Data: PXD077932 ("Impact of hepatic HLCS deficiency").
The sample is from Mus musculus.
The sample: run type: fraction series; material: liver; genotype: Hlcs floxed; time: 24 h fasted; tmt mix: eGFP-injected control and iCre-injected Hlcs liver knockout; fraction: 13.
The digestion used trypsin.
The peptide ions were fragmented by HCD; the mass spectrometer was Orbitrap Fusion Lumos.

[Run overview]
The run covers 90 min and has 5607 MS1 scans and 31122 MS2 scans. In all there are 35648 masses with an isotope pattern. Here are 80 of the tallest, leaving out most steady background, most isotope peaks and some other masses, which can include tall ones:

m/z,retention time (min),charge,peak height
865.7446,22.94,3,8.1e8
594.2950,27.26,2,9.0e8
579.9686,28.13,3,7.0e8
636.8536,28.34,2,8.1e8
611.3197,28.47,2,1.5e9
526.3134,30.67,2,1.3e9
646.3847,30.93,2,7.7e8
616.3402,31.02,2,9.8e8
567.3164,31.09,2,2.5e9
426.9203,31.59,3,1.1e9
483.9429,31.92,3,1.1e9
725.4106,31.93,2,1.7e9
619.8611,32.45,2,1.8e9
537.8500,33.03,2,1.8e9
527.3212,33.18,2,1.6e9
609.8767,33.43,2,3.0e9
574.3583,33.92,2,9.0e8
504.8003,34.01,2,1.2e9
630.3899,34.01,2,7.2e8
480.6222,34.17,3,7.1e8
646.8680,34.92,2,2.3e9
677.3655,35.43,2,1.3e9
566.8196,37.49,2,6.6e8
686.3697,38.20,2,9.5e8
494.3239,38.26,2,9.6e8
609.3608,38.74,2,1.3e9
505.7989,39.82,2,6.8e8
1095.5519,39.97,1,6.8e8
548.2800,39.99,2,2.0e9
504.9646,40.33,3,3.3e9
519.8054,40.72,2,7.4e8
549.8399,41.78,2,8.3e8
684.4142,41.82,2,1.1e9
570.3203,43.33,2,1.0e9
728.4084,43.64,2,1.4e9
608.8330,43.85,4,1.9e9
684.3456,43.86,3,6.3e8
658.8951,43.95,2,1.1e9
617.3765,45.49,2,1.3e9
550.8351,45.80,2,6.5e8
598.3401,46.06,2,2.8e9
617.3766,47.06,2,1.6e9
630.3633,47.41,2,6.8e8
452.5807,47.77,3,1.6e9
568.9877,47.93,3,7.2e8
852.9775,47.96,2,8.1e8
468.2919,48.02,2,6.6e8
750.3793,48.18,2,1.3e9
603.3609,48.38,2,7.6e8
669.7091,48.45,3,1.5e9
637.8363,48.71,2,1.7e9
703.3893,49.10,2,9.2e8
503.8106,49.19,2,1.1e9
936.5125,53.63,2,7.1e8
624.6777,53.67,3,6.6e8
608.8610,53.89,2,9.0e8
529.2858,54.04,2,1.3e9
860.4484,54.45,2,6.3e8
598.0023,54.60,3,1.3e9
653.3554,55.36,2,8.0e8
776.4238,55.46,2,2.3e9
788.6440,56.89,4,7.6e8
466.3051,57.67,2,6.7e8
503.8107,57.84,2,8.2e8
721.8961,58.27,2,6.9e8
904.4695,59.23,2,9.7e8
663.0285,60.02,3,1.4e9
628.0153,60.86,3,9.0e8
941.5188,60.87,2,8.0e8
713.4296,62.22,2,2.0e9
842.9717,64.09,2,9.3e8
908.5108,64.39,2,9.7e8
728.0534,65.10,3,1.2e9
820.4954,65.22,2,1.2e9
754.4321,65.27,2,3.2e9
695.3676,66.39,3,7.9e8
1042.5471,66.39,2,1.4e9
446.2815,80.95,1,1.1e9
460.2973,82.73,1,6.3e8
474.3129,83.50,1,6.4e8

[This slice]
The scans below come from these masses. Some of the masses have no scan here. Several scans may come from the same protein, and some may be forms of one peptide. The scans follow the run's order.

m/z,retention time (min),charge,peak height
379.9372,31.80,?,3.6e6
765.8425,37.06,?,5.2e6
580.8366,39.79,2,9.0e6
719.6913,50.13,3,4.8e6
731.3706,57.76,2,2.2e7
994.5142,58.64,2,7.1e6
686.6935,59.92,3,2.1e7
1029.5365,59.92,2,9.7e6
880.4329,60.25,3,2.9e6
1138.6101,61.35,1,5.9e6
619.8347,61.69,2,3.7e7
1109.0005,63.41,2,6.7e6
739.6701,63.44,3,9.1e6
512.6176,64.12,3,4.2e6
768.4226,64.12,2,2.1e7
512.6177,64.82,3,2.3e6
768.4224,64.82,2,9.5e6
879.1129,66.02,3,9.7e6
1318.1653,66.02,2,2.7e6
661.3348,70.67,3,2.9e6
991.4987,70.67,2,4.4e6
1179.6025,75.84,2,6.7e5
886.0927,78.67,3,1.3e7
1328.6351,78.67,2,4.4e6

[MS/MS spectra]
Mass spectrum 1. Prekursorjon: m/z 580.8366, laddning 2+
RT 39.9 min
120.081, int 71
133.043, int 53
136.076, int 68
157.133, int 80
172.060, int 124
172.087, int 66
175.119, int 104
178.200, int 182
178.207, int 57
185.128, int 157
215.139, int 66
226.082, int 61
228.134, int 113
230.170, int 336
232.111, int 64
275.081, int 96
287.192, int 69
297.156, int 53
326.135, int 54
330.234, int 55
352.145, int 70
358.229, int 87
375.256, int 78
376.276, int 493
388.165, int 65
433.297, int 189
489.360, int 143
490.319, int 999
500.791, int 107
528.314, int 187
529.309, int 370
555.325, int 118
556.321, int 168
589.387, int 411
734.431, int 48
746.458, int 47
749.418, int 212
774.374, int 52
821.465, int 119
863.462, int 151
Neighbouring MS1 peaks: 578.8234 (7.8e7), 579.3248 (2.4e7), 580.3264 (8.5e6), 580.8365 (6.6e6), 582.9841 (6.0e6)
Suggested sequence: LALNC(cam)VGGK(tmt)
Conf.: 99%
Runners-up: none found
Protein: Enoyl-[acyl-carrier-protein] reductase, mitochondrial (Mecr, Q9DCS3)
Ion assignments:
  490.319 y3
  376.276 y1
  589.387 y4
  230.170 whole tag
  749.418 y5
  433.297 y2
  185.128 b2
  863.462 y6
  228.134 internal LN
  275.081 internal NC(cam)
  157.133 a2
  388.165 internal LNC(cam)
  133.043 Imm-C(cam)

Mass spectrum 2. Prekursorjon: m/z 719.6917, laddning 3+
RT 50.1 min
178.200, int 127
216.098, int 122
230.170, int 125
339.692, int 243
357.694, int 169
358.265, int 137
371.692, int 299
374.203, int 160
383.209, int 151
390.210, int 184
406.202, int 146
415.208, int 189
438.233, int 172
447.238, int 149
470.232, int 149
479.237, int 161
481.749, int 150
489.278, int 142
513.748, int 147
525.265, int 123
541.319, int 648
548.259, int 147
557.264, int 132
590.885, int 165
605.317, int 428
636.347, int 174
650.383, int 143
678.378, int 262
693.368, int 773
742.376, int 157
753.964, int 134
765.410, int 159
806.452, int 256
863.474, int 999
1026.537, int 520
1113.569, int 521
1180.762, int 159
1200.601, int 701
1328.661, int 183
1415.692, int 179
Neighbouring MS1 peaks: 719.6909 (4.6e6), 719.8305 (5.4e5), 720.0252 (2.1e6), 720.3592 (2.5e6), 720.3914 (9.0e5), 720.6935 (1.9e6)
Suggested sequence: (tmt)-M(ox)VEHSQSSYGLGFVASGR
Conf.: 99%
Runners-up: none found
Protein: Acyl-coenzyme A synthetase ACSM5, mitochondrial (Acsm5, Q8BGA8)
Ion assignments:
  863.474 y9
  693.368 y7
  1200.601 y12
  541.319 b3-CH4SO
  1113.569 y11
  1026.537 y10
  605.317 b3
  371.692 b4^2
  678.378 b4-CH4SO
  806.452 y8
  415.208 b5^2
  390.210 y4
  1328.661 y13
  1415.692 y14
  636.347 y6
  479.237 b6^2
  765.410 b5-CH4SO
  742.376 b4
  470.232 b6-H2O^2
  513.748 b7-H2O^2
  406.202 b5-H2O^2
  489.278 y5
  557.264 b8-H2O^2
  230.170 whole tag
  216.098 internal SQ

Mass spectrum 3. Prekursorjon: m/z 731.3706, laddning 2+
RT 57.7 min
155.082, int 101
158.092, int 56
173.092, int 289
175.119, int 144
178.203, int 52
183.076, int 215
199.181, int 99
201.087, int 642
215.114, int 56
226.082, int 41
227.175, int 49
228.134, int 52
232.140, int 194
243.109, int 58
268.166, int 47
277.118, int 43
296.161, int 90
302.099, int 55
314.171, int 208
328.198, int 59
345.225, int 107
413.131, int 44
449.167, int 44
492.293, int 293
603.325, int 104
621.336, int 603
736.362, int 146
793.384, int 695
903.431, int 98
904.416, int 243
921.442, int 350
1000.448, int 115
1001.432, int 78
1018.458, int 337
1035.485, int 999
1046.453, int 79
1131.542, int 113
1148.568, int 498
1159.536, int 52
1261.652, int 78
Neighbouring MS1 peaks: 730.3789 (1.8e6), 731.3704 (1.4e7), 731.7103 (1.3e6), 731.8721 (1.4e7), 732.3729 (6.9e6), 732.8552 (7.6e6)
Suggested sequence: EALLNQGDEFLGR
Conf.: 99%
Runners-up: none found
Protein: Cytochrome P450 2C44 (Cyp2c23, E9Q5K4)
Ion assignments:
  1035.485 y9
  793.384 y7
  201.087 b2
  621.336 y5
  1148.568 y10
  921.442 y8
  1018.458 y9-NH3
  492.293 y4
  173.092 a2
  904.416 y8-NH3
  183.076 b2-H2O
  314.171 b3
  232.140 y2
  736.362 y6
  175.119 y1
  1131.542 y10-NH3
  345.225 y3
  603.325 y5-H2O
  199.181 internal LL-CO
  903.431 y8-H2O
  296.161 b3-H2O
  1261.652 y11
  328.198 y3-NH3
  243.109 internal NQ
  215.114 y2-NH3
  158.092 y1-NH3
  302.099 internal GDE
  228.134 internal LN
  227.175 internal LL
  449.167 internal GDEF
  277.118 internal EF

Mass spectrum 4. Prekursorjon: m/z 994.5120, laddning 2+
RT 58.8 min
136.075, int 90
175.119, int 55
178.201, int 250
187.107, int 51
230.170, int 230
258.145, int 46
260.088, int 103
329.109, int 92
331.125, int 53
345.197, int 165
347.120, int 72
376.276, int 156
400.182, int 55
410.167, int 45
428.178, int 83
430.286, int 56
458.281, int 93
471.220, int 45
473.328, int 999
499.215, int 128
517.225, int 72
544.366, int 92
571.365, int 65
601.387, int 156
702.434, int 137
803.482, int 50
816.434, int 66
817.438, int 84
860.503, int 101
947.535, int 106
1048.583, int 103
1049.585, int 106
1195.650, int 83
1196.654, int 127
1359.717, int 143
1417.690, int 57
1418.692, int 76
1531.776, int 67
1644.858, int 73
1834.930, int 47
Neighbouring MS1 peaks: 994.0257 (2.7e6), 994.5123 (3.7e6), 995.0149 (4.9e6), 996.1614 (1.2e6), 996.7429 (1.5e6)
Suggested sequence: SGDSVAIYFTSGTTGAPK(tmt)
Conf.: 99%
Runners-up: none found
Protein: Acyl-coenzyme A synthetase ACSM5, mitochondrial (Acsm5, Q8BGA8)
Ion assignments:
  473.328 y2
  230.170 whole tag
  376.276 y1
  601.387 y4
  702.434 y5
  499.215 b6-H2O
  1049.585 y9 iso1
  947.535 y8
  1048.583 y9
  260.088 b3
  860.503 y7
  544.366 y3
  329.109 b4-H2O
  136.075 Imm-Y
  428.178 b5-H2O
  1195.650 y10
  517.225 b6
  347.120 b4
  187.107 internal SV
  803.482 y6
  258.145 internal SVA

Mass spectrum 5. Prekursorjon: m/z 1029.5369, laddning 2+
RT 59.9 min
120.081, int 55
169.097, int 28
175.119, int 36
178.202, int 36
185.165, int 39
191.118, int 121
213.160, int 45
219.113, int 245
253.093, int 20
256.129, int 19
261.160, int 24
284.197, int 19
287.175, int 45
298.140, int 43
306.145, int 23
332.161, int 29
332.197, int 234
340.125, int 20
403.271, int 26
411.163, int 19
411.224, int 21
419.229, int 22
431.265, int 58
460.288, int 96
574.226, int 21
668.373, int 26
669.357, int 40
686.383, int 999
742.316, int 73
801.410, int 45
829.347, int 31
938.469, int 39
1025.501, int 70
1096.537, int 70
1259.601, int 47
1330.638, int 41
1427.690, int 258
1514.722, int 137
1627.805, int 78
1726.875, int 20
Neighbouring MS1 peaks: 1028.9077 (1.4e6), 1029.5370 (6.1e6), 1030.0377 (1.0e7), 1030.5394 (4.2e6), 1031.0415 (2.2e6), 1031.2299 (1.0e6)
Suggested sequence: AFIVLSPAYASHDPEALTR
Conf.: 99%
Runners-up: none found
Protein: Acyl-coenzyme A synthetase ACSM5, mitochondrial (Acsm5, Q8BGA8)
Ion assignments:
  686.383 y6
  1427.690 y13
  219.113 b2
  332.197 b3
  1514.722 y14
  191.118 a2
  460.288 y4
  1627.805 y15
  1025.501 y9
  1096.537 y10
  431.265 b4
  120.081 Imm-F
  1259.601 y11
  801.410 y7
  213.160 internal IV
  298.140 internal PEA
  1330.638 y12
  669.357 y6-NH3
  938.469 y8
  185.165 internal IV-CO
  175.119 y1
  332.161 internal PAY
  169.097 internal PA
  668.373 y6-H2O
  403.271 a4
  261.160 internal FI
  306.145 internal AYA
  411.224 internal PEAL
  253.093 internal HD
  1726.875 y16
  340.125 internal SHD
  256.129 internal SPA
  411.163 internal ASHD

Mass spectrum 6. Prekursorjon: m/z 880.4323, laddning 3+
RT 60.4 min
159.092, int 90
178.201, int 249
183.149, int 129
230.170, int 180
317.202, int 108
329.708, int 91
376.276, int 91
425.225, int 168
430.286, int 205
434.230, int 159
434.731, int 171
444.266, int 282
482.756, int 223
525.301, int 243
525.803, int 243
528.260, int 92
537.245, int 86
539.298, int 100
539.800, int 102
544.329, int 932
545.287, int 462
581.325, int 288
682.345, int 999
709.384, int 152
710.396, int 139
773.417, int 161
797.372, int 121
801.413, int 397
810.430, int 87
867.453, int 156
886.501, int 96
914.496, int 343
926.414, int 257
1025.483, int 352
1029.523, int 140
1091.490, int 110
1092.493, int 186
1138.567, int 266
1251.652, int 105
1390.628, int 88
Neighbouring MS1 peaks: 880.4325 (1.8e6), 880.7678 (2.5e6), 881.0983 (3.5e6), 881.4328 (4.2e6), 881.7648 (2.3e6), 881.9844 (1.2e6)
Suggested sequence: (tmt)-VDHQTGPIVWGEPGTNGQHAFY
Conf.: 90%
Runners-up: none found
Protein: Glucose-6-phosphate isomerase (Gpi, P06745)
Ion assignments:
  581.325 b3
  444.266 b2
  482.756 b7^2
  230.170 whole tag
  434.731 b6^2 iso1
  425.225 b6-H2O^2
  434.230 b6^2
  867.453 b6
  709.384 b4
  1091.490 y10
  539.800 b8^2 iso1
  539.298 b8^2
  159.092 Imm-W
  810.430 b5
  537.245 y4

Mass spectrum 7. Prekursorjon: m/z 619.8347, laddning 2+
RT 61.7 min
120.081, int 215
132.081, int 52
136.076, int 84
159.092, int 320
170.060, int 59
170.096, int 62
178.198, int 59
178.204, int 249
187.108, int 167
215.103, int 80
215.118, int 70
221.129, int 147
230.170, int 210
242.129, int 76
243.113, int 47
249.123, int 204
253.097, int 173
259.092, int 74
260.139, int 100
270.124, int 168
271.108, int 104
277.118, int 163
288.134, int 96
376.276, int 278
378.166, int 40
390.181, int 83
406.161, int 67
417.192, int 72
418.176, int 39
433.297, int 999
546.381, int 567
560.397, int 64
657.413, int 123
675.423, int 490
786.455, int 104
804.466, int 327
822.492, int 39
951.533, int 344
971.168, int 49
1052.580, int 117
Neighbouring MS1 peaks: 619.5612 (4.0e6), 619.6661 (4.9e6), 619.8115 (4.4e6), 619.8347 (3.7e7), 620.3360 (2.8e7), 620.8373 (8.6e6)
Suggested sequence: WTFEELGK(tmt)
Conf.: 99%
Runners-up: none found
Protein: Acyl-coenzyme A synthetase ACSM5, mitochondrial (Acsm5, Q8BGA8)
Ion assignments:
  433.297 y2
  546.381 y3
  675.423 y4
  951.533 y6
  804.466 y5
  159.092 Imm-W
  376.276 y1
  120.081 Imm-F
  230.170 whole tag
  249.123 internal TF
  270.124 b2-H2O
  277.118 internal FE
  221.129 internal TF-CO
  657.413 y4-H2O
  1052.580 y7
  786.455 y5-H2O
  260.139 a2
  288.134 b2
  259.092 internal EE
  417.192 b3-H2O
  406.161 internal FEE
  378.166 internal TFE

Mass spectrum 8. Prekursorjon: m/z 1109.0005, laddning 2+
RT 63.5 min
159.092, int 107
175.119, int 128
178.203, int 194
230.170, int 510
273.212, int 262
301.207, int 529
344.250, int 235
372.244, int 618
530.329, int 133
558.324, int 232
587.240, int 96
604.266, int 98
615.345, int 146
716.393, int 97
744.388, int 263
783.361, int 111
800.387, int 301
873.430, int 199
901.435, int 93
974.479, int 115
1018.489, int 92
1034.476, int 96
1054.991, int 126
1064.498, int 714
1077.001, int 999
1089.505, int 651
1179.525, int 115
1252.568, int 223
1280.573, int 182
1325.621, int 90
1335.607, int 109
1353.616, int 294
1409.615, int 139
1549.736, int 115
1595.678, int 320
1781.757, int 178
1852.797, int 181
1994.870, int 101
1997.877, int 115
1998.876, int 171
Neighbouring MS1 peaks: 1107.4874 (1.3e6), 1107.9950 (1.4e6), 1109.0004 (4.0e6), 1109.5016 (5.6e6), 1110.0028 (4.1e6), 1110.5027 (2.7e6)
Suggested sequence: (tmt)-AAWGEETDYTPVWC(cam)M(ox)R
Conf.: 99%
Runners-up: none found
Protein: Uroporphyrinogen decarboxylase (Urod, P70697)
Ion assignments:
  1077.001 precursor-CH4SO^2
  1064.498 y8-CH4SO
  1089.505 b8
  372.244 b2
  301.207 b1
  230.170 whole tag
  1595.678 y13-CH4SO
  800.387 y6-CH4SO
  1353.616 b10
  744.388 b5
  273.212 a1
  344.250 a2
  558.324 b3
  1252.568 b9
  873.430 b6
  1280.573 y10-CH4SO
  1852.797 y15-CH4SO
  1781.757 y14-CH4SO
  615.345 b4
  1409.615 y11-CH4SO
  530.329 a3
  175.119 y1
  974.479 b7
  1549.736 b12
  1179.525 y9-CH4SO
  1335.607 b10-H2O
  159.092 Imm-W
  604.266 y4-CH4SO
  716.393 a5
  901.435 y7-CH4SO
  1325.621 a10

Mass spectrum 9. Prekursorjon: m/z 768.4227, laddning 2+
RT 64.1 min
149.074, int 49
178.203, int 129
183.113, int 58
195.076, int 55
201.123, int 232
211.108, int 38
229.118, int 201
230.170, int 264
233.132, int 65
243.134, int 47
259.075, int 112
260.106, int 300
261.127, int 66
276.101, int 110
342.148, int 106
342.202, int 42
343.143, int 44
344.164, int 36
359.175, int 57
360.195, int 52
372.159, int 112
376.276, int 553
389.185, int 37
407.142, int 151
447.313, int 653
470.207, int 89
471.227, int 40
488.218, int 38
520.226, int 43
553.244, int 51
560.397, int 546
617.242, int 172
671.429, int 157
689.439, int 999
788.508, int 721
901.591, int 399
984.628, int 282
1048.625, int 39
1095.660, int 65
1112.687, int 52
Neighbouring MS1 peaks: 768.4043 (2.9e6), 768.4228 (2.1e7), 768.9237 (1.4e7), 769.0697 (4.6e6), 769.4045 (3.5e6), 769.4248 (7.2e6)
Suggested sequence: EVMQM(ox)LVELAK(tmt)
Conf.: 99%
Runners-up: none found
Protein: Glucose-6-phosphate isomerase (Gpi, P06745)
Ion assignments:
  689.439 y4
  788.508 y5
  447.313 y2
  376.276 y1
  560.397 y3
  901.591 y6
  260.106 internal MQ
  984.628 y7-CH4SO
  230.170 whole tag
  201.123 a2
  229.118 b2
  617.242 b5-H2O
  671.429 y4-H2O
  407.142 internal MQM(ox)
  276.101 internal QM(ox)
  342.148 b3-H2O
  470.207 b4-H2O
  261.127 internal M(ox)L
  233.132 internal M(ox)L-CO
  359.175 internal VMQ
  360.195 internal M(ox)LV
  1112.687 y8-CH4SO
  243.134 internal EL
  520.226 internal MQM(ox)L
  342.202 internal LVE
  1048.625 y7
  488.218 b4
  211.108 b2-H2O
  389.185 internal QM(ox)L

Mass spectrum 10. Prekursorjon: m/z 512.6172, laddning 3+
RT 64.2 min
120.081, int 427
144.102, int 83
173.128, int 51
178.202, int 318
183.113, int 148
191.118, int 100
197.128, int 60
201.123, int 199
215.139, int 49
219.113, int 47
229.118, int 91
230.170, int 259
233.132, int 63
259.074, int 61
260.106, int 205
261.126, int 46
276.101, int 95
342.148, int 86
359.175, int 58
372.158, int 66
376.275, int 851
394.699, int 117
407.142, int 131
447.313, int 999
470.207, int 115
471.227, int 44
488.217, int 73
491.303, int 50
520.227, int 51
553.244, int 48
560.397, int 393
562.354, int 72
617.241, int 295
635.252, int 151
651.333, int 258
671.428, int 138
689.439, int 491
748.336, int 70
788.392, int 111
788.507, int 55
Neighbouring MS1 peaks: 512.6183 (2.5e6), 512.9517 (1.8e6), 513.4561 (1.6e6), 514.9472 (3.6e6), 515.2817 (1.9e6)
Same neutral mass as scan 9, at another charge and at about the same time. The peaks in common include scan 9's b2, b4, y1, y2, y3, y4 and y5.
Suggested sequence: EVMQM(ox)LVELAK(tmt)
Conf.: 99%
Runners-up: none found
Protein: Glucose-6-phosphate isomerase (Gpi, P06745)
Ion assignments:
  447.313 y2
  376.275 y1
  689.439 y4
  560.397 y3
  617.241 b5-H2O
  230.170 whole tag
  260.106 internal MQ
  201.123 a2
  635.252 b5
  671.428 y4-H2O
  407.142 internal MQM(ox)
  470.207 b4-H2O
  276.101 internal QM(ox)
  229.118 b2
  342.148 b3-H2O
  488.217 b4
  748.336 b6
  233.132 internal M(ox)L-CO
  359.175 internal VMQ
  788.507 y5
  520.227 internal MQM(ox)L
  261.126 internal M(ox)L

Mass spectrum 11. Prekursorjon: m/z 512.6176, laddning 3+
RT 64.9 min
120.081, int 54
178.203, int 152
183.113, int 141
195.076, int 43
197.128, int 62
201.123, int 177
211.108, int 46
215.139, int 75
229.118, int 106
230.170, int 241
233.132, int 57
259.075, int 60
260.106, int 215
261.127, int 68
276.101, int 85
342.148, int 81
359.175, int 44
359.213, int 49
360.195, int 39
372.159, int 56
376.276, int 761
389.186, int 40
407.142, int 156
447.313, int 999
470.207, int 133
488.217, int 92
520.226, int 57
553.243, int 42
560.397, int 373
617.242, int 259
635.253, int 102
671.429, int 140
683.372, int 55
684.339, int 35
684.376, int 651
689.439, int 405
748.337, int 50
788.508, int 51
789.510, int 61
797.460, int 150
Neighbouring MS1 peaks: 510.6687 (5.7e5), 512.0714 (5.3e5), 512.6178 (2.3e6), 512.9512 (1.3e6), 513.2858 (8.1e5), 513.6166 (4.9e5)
Same neutral mass as scan 9, at another charge. Recurring here: that scan's b2, b4, y1, y2, y3, y4 and y5.
Suggested sequence: EVMQM(ox)LVELAK(tmt)
Conf.: 99%
Runners-up: none found
Protein: Glucose-6-phosphate isomerase (Gpi, P06745)
Ion assignments:
  447.313 y2
  376.276 y1
  689.439 y4
  560.397 y3
  617.242 b5-H2O
  230.170 whole tag
  260.106 internal MQ
  201.123 a2
  407.142 internal MQM(ox)
  671.429 y4-H2O
  470.207 b4-H2O
  229.118 b2
  635.253 b5
  488.217 b4
  276.101 internal QM(ox)
  342.148 b3-H2O
  261.127 internal M(ox)L
  233.132 internal M(ox)L-CO
  520.226 internal MQM(ox)L
  788.508 y5
  748.337 b6
  211.108 b2-H2O
  359.175 internal VMQ
  389.186 internal QM(ox)L
  360.195 internal M(ox)LV
  684.339 b6-CH4SO

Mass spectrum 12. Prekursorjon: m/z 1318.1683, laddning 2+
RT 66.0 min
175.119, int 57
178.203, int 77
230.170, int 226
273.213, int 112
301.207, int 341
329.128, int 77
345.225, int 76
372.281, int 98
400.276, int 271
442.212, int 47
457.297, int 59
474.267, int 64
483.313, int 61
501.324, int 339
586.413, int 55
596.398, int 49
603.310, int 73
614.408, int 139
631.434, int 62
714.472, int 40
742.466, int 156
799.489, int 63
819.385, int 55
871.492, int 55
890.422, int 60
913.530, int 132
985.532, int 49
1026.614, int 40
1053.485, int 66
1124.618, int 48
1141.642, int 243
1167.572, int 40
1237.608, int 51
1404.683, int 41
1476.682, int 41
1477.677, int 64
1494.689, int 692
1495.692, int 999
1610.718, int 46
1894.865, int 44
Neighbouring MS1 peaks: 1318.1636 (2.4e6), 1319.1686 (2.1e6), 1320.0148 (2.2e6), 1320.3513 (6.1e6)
Suggested sequence: (tmt)-AVTLQGNLDPC(cam)ALYASEEEIGR
Conf.: 99%
Runners-up: none found
Protein: Uroporphyrinogen decarboxylase (Urod, P70697)
Ion assignments:
  1495.692 y13 iso1
  1494.689 y13
  301.207 b1
  501.324 b3
  400.276 b2
  1141.642 b9
  230.170 whole tag
  742.466 b5
  614.408 b4
  913.530 b7
  273.213 a1
  372.281 a2
  329.128 internal PC(cam)A
  345.225 y3
  603.310 y5
  1053.485 y9
  474.267 y4
  1477.677 y13-NH3
  799.489 b6
  483.313 b3-H2O
  890.422 y8
  175.119 y1
  819.385 y7
  586.413 a4
  1237.608 y11
  596.398 b4-H2O
  1124.618 b9-NH3
  442.212 internal PC(cam)AL
  1476.682 y13-H2O
  1026.614 b8
  714.472 a5

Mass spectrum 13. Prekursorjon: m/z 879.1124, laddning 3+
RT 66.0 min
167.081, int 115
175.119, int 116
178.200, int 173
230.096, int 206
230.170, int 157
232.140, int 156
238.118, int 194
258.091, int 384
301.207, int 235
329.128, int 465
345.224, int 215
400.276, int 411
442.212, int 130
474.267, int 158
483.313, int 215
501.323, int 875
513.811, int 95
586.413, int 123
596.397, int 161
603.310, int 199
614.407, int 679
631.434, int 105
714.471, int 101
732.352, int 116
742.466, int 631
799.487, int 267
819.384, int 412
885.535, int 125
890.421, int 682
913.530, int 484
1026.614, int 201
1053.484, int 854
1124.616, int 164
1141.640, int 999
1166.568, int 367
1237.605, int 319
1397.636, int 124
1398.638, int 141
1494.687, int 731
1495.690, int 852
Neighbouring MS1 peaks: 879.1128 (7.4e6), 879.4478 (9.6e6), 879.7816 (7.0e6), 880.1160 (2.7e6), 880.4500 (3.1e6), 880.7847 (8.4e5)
Same neutral mass as scan 12, at another charge and at about the same time. The peaks in common include scan 12's y3, y4, y5, y7, y8, y9, y11 and y13.
Suggested sequence: (tmt)-AVTLQGNLDPC(cam)ALYASEEEIGR
Conf.: 99%
Runners-up: none found
Protein: Uroporphyrinogen decarboxylase (Urod, P70697)
Ion assignments:
  1141.640 b9
  501.323 b3
  1053.484 y9
  1495.690 y13 iso1
  1494.687 y13
  890.421 y8
  614.407 b4
  742.466 b5
  913.530 b7
  329.128 internal PC(cam)A
  819.384 y7
  400.276 b2
  258.091 internal PC(cam)
  1166.568 y10
  1237.605 y11
  799.487 b6
  301.207 b1
  345.224 y3
  483.313 b3-H2O
  230.096 internal PC(cam)-CO
  1026.614 b8
  603.310 y5
  1124.616 b9-NH3
  596.397 b4-H2O
  474.267 y4
  230.170 whole tag
  232.140 y2
  1398.638 y12 iso1
  442.212 internal PC(cam)AL
  885.535 a7
  1397.636 y12
  586.413 a4
  732.352 y6
  175.119 y1
  714.471 a5

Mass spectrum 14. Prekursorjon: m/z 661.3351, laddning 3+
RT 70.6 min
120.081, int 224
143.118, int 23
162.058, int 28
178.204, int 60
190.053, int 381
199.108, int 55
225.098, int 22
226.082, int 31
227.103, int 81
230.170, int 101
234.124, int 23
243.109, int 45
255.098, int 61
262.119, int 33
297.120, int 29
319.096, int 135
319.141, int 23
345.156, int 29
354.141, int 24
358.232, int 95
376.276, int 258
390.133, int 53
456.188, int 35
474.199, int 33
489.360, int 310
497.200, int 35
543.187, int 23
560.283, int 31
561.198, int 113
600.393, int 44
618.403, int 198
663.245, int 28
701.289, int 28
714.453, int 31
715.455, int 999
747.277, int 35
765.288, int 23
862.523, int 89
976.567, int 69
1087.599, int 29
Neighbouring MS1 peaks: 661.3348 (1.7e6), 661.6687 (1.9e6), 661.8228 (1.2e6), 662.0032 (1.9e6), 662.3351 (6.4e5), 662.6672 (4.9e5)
Suggested sequence: (ac)-M(ox)EANGFGLQNFPELK(tmt)
Conf.: 99%
Runners-up: none found
Protein: Uroporphyrinogen decarboxylase (Urod, P70697)
Ion assignments:
  715.455 y4
  190.053 b1
  489.360 y2
  376.276 y1
  120.081 Imm-F
  618.403 y3
  319.096 b2
  561.198 b5
  230.170 whole tag
  358.232 y4^2
  862.523 y5
  227.103 internal PE
  976.567 y6
  255.098 b2-CH4SO
  199.108 internal PE-CO
  390.133 b3
  243.109 internal QN
  600.393 y3-H2O
  747.277 b7-H2O
  497.200 b5-CH4SO
  262.119 internal NF
  1087.599 y7-NH3
  162.058 a1
  701.289 b7-CH4SO
  765.288 b7
  543.187 b5-H2O
  319.141 internal NGF
  234.124 internal NF-CO

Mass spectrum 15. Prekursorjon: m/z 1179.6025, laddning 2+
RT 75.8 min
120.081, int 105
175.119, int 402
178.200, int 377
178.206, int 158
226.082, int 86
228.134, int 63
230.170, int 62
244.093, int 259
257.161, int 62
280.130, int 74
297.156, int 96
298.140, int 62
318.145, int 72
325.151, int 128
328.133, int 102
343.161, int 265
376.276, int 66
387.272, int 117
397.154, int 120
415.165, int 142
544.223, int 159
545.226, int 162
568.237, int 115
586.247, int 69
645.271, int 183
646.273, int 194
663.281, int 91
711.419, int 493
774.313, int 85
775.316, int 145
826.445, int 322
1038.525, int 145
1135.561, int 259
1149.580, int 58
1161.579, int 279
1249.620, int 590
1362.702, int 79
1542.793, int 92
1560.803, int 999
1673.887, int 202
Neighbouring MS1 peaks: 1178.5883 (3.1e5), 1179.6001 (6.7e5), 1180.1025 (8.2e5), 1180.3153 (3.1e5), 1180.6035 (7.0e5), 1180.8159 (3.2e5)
Suggested sequence: ENVQDVLPTLPNPDDYFLLR
Conf.: 99%
Runners-up: none found
Protein: SEC14-like protein 2 (Sec14l2, Q99J08)
Ion assignments:
  1560.803 y13
  1249.620 y10
  711.419 y5
  175.119 y1
  826.445 y6
  343.161 b3
  244.093 b2
  1673.887 y14
  1038.525 y8
  325.151 b3-H2O
  568.237 b5-H2O
  120.081 Imm-F
  1542.793 y13-H2O
  226.082 b2-H2O
  1362.702 y11
  586.247 b5
  228.134 internal VQ

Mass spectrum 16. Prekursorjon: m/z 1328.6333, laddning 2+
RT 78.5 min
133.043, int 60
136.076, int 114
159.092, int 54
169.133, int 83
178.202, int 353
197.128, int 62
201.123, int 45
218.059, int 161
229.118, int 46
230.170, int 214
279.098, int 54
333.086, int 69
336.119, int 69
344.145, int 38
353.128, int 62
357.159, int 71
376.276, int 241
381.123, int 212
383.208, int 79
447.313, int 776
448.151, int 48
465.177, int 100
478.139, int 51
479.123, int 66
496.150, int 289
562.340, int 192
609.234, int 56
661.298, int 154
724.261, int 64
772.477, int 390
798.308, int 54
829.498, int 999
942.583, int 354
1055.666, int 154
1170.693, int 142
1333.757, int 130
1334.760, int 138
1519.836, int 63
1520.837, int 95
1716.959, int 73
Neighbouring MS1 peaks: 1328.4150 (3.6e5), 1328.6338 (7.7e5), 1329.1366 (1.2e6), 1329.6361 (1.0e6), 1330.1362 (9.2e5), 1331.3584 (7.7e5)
Suggested sequence: C(cam)GYDLDGC(cam)PVWYDIIGPLDAK(tmt)
Conf.: 99%
Runners-up: none found
Protein: SEC14-like protein 2 (Sec14l2, Q99J08)
Ion assignments:
  829.498 y6
  447.313 y2
  772.477 y5
  942.583 y7
  496.150 b4
  376.276 y1
  230.170 whole tag
  381.123 b3
  562.340 y3
  218.059 b2
  661.298 internal PVWYD
  1055.666 y8
  1170.693 y9
  1334.760 y10 iso1
  1333.757 y10
  136.076 Imm-Y
  465.177 internal WYD
  1520.837 y11 iso1
  169.133 internal PV-CO
  383.208 internal PVW
  357.159 internal C(cam)PV
  336.119 internal GYD
  333.086 internal DGC(cam)
  724.261 b6
  1519.836 y11
  353.128 a3
  197.128 internal PV
  133.043 a1
  609.234 b5
  279.098 internal YD
  159.092 Imm-W
  478.139 b4-H2O
  229.118 internal DL
  201.123 internal DL-CO
  344.145 internal DLD

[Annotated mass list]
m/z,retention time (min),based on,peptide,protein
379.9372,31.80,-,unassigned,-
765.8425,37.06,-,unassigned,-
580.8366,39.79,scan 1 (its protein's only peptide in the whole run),LALNC(cam)VGGK(tmt),Mecr (rests on one peptide)
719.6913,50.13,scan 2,(tmt)-M(ox)VEHSQSSYGLGFVASGR,Acsm5
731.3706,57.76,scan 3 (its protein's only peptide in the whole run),EALLNQGDEFLGR,Cyp2c23 (rests on one peptide)
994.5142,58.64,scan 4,SGDSVAIYFTSGTTGAPK(tmt),Acsm5
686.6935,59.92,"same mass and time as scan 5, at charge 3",AFIVLSPAYASHDPEALTR,Acsm5
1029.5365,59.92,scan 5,AFIVLSPAYASHDPEALTR,Acsm5
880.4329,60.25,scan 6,(tmt)-VDHQTGPIVWGEPGTNGQHAFY,Gpi
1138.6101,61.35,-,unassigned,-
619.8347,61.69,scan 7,WTFEELGK(tmt),Acsm5
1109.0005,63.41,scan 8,(tmt)-AAWGEETDYTPVWC(cam)M(ox)R,Urod
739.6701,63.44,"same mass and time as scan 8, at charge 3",(tmt)-AAWGEETDYTPVWC(cam)M(ox)R,Urod
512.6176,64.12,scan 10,EVMQM(ox)LVELAK(tmt),Gpi
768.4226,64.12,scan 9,EVMQM(ox)LVELAK(tmt),Gpi
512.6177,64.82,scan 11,EVMQM(ox)LVELAK(tmt),Gpi
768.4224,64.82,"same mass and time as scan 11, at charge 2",EVMQM(ox)LVELAK(tmt),Gpi
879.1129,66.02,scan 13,(tmt)-AVTLQGNLDPC(cam)ALYASEEEIGR,Urod
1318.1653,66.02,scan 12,(tmt)-AVTLQGNLDPC(cam)ALYASEEEIGR,Urod
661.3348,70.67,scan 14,(ac)-M(ox)EANGFGLQNFPELK(tmt),Urod
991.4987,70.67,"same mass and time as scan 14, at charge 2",(ac)-M(ox)EANGFGLQNFPELK(tmt),Urod
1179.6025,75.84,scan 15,ENVQDVLPTLPNPDDYFLLR,Sec14l2
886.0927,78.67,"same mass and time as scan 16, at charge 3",C(cam)GYDLDGC(cam)PVWYDIIGPLDAK(tmt),Sec14l2
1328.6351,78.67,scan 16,C(cam)GYDLDGC(cam)PVWYDIIGPLDAK(tmt),Sec14l2

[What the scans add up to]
- Scans 2, 4, 5 and 7: 4 peptides of Acyl-coenzyme A synthetase ACSM5, mitochondrial (Acsm5, Q8BGA8). These scans cover residues 89-96, 220-255 and 515-533 of its 578 residues.
- Scans 6, 9, 10 and 11: 2 peptides of Glucose-6-phosphate isomerase (Gpi, P06745). These scans cover residues 63-73 and 371-392 of its 558 residues.
- Scans 8, 12, 13 and 14: 3 peptides of Uroporphyrinogen decarboxylase (Urod, P70697). These scans cover residues 1-15, 22-37 and 298-319 of its 367 residues.
- Scans 15 and 16: 2 peptides of SEC14-like protein 2 (Sec14l2, Q99J08). These scans cover residues 21-40 and 89-109 of its 403 residues.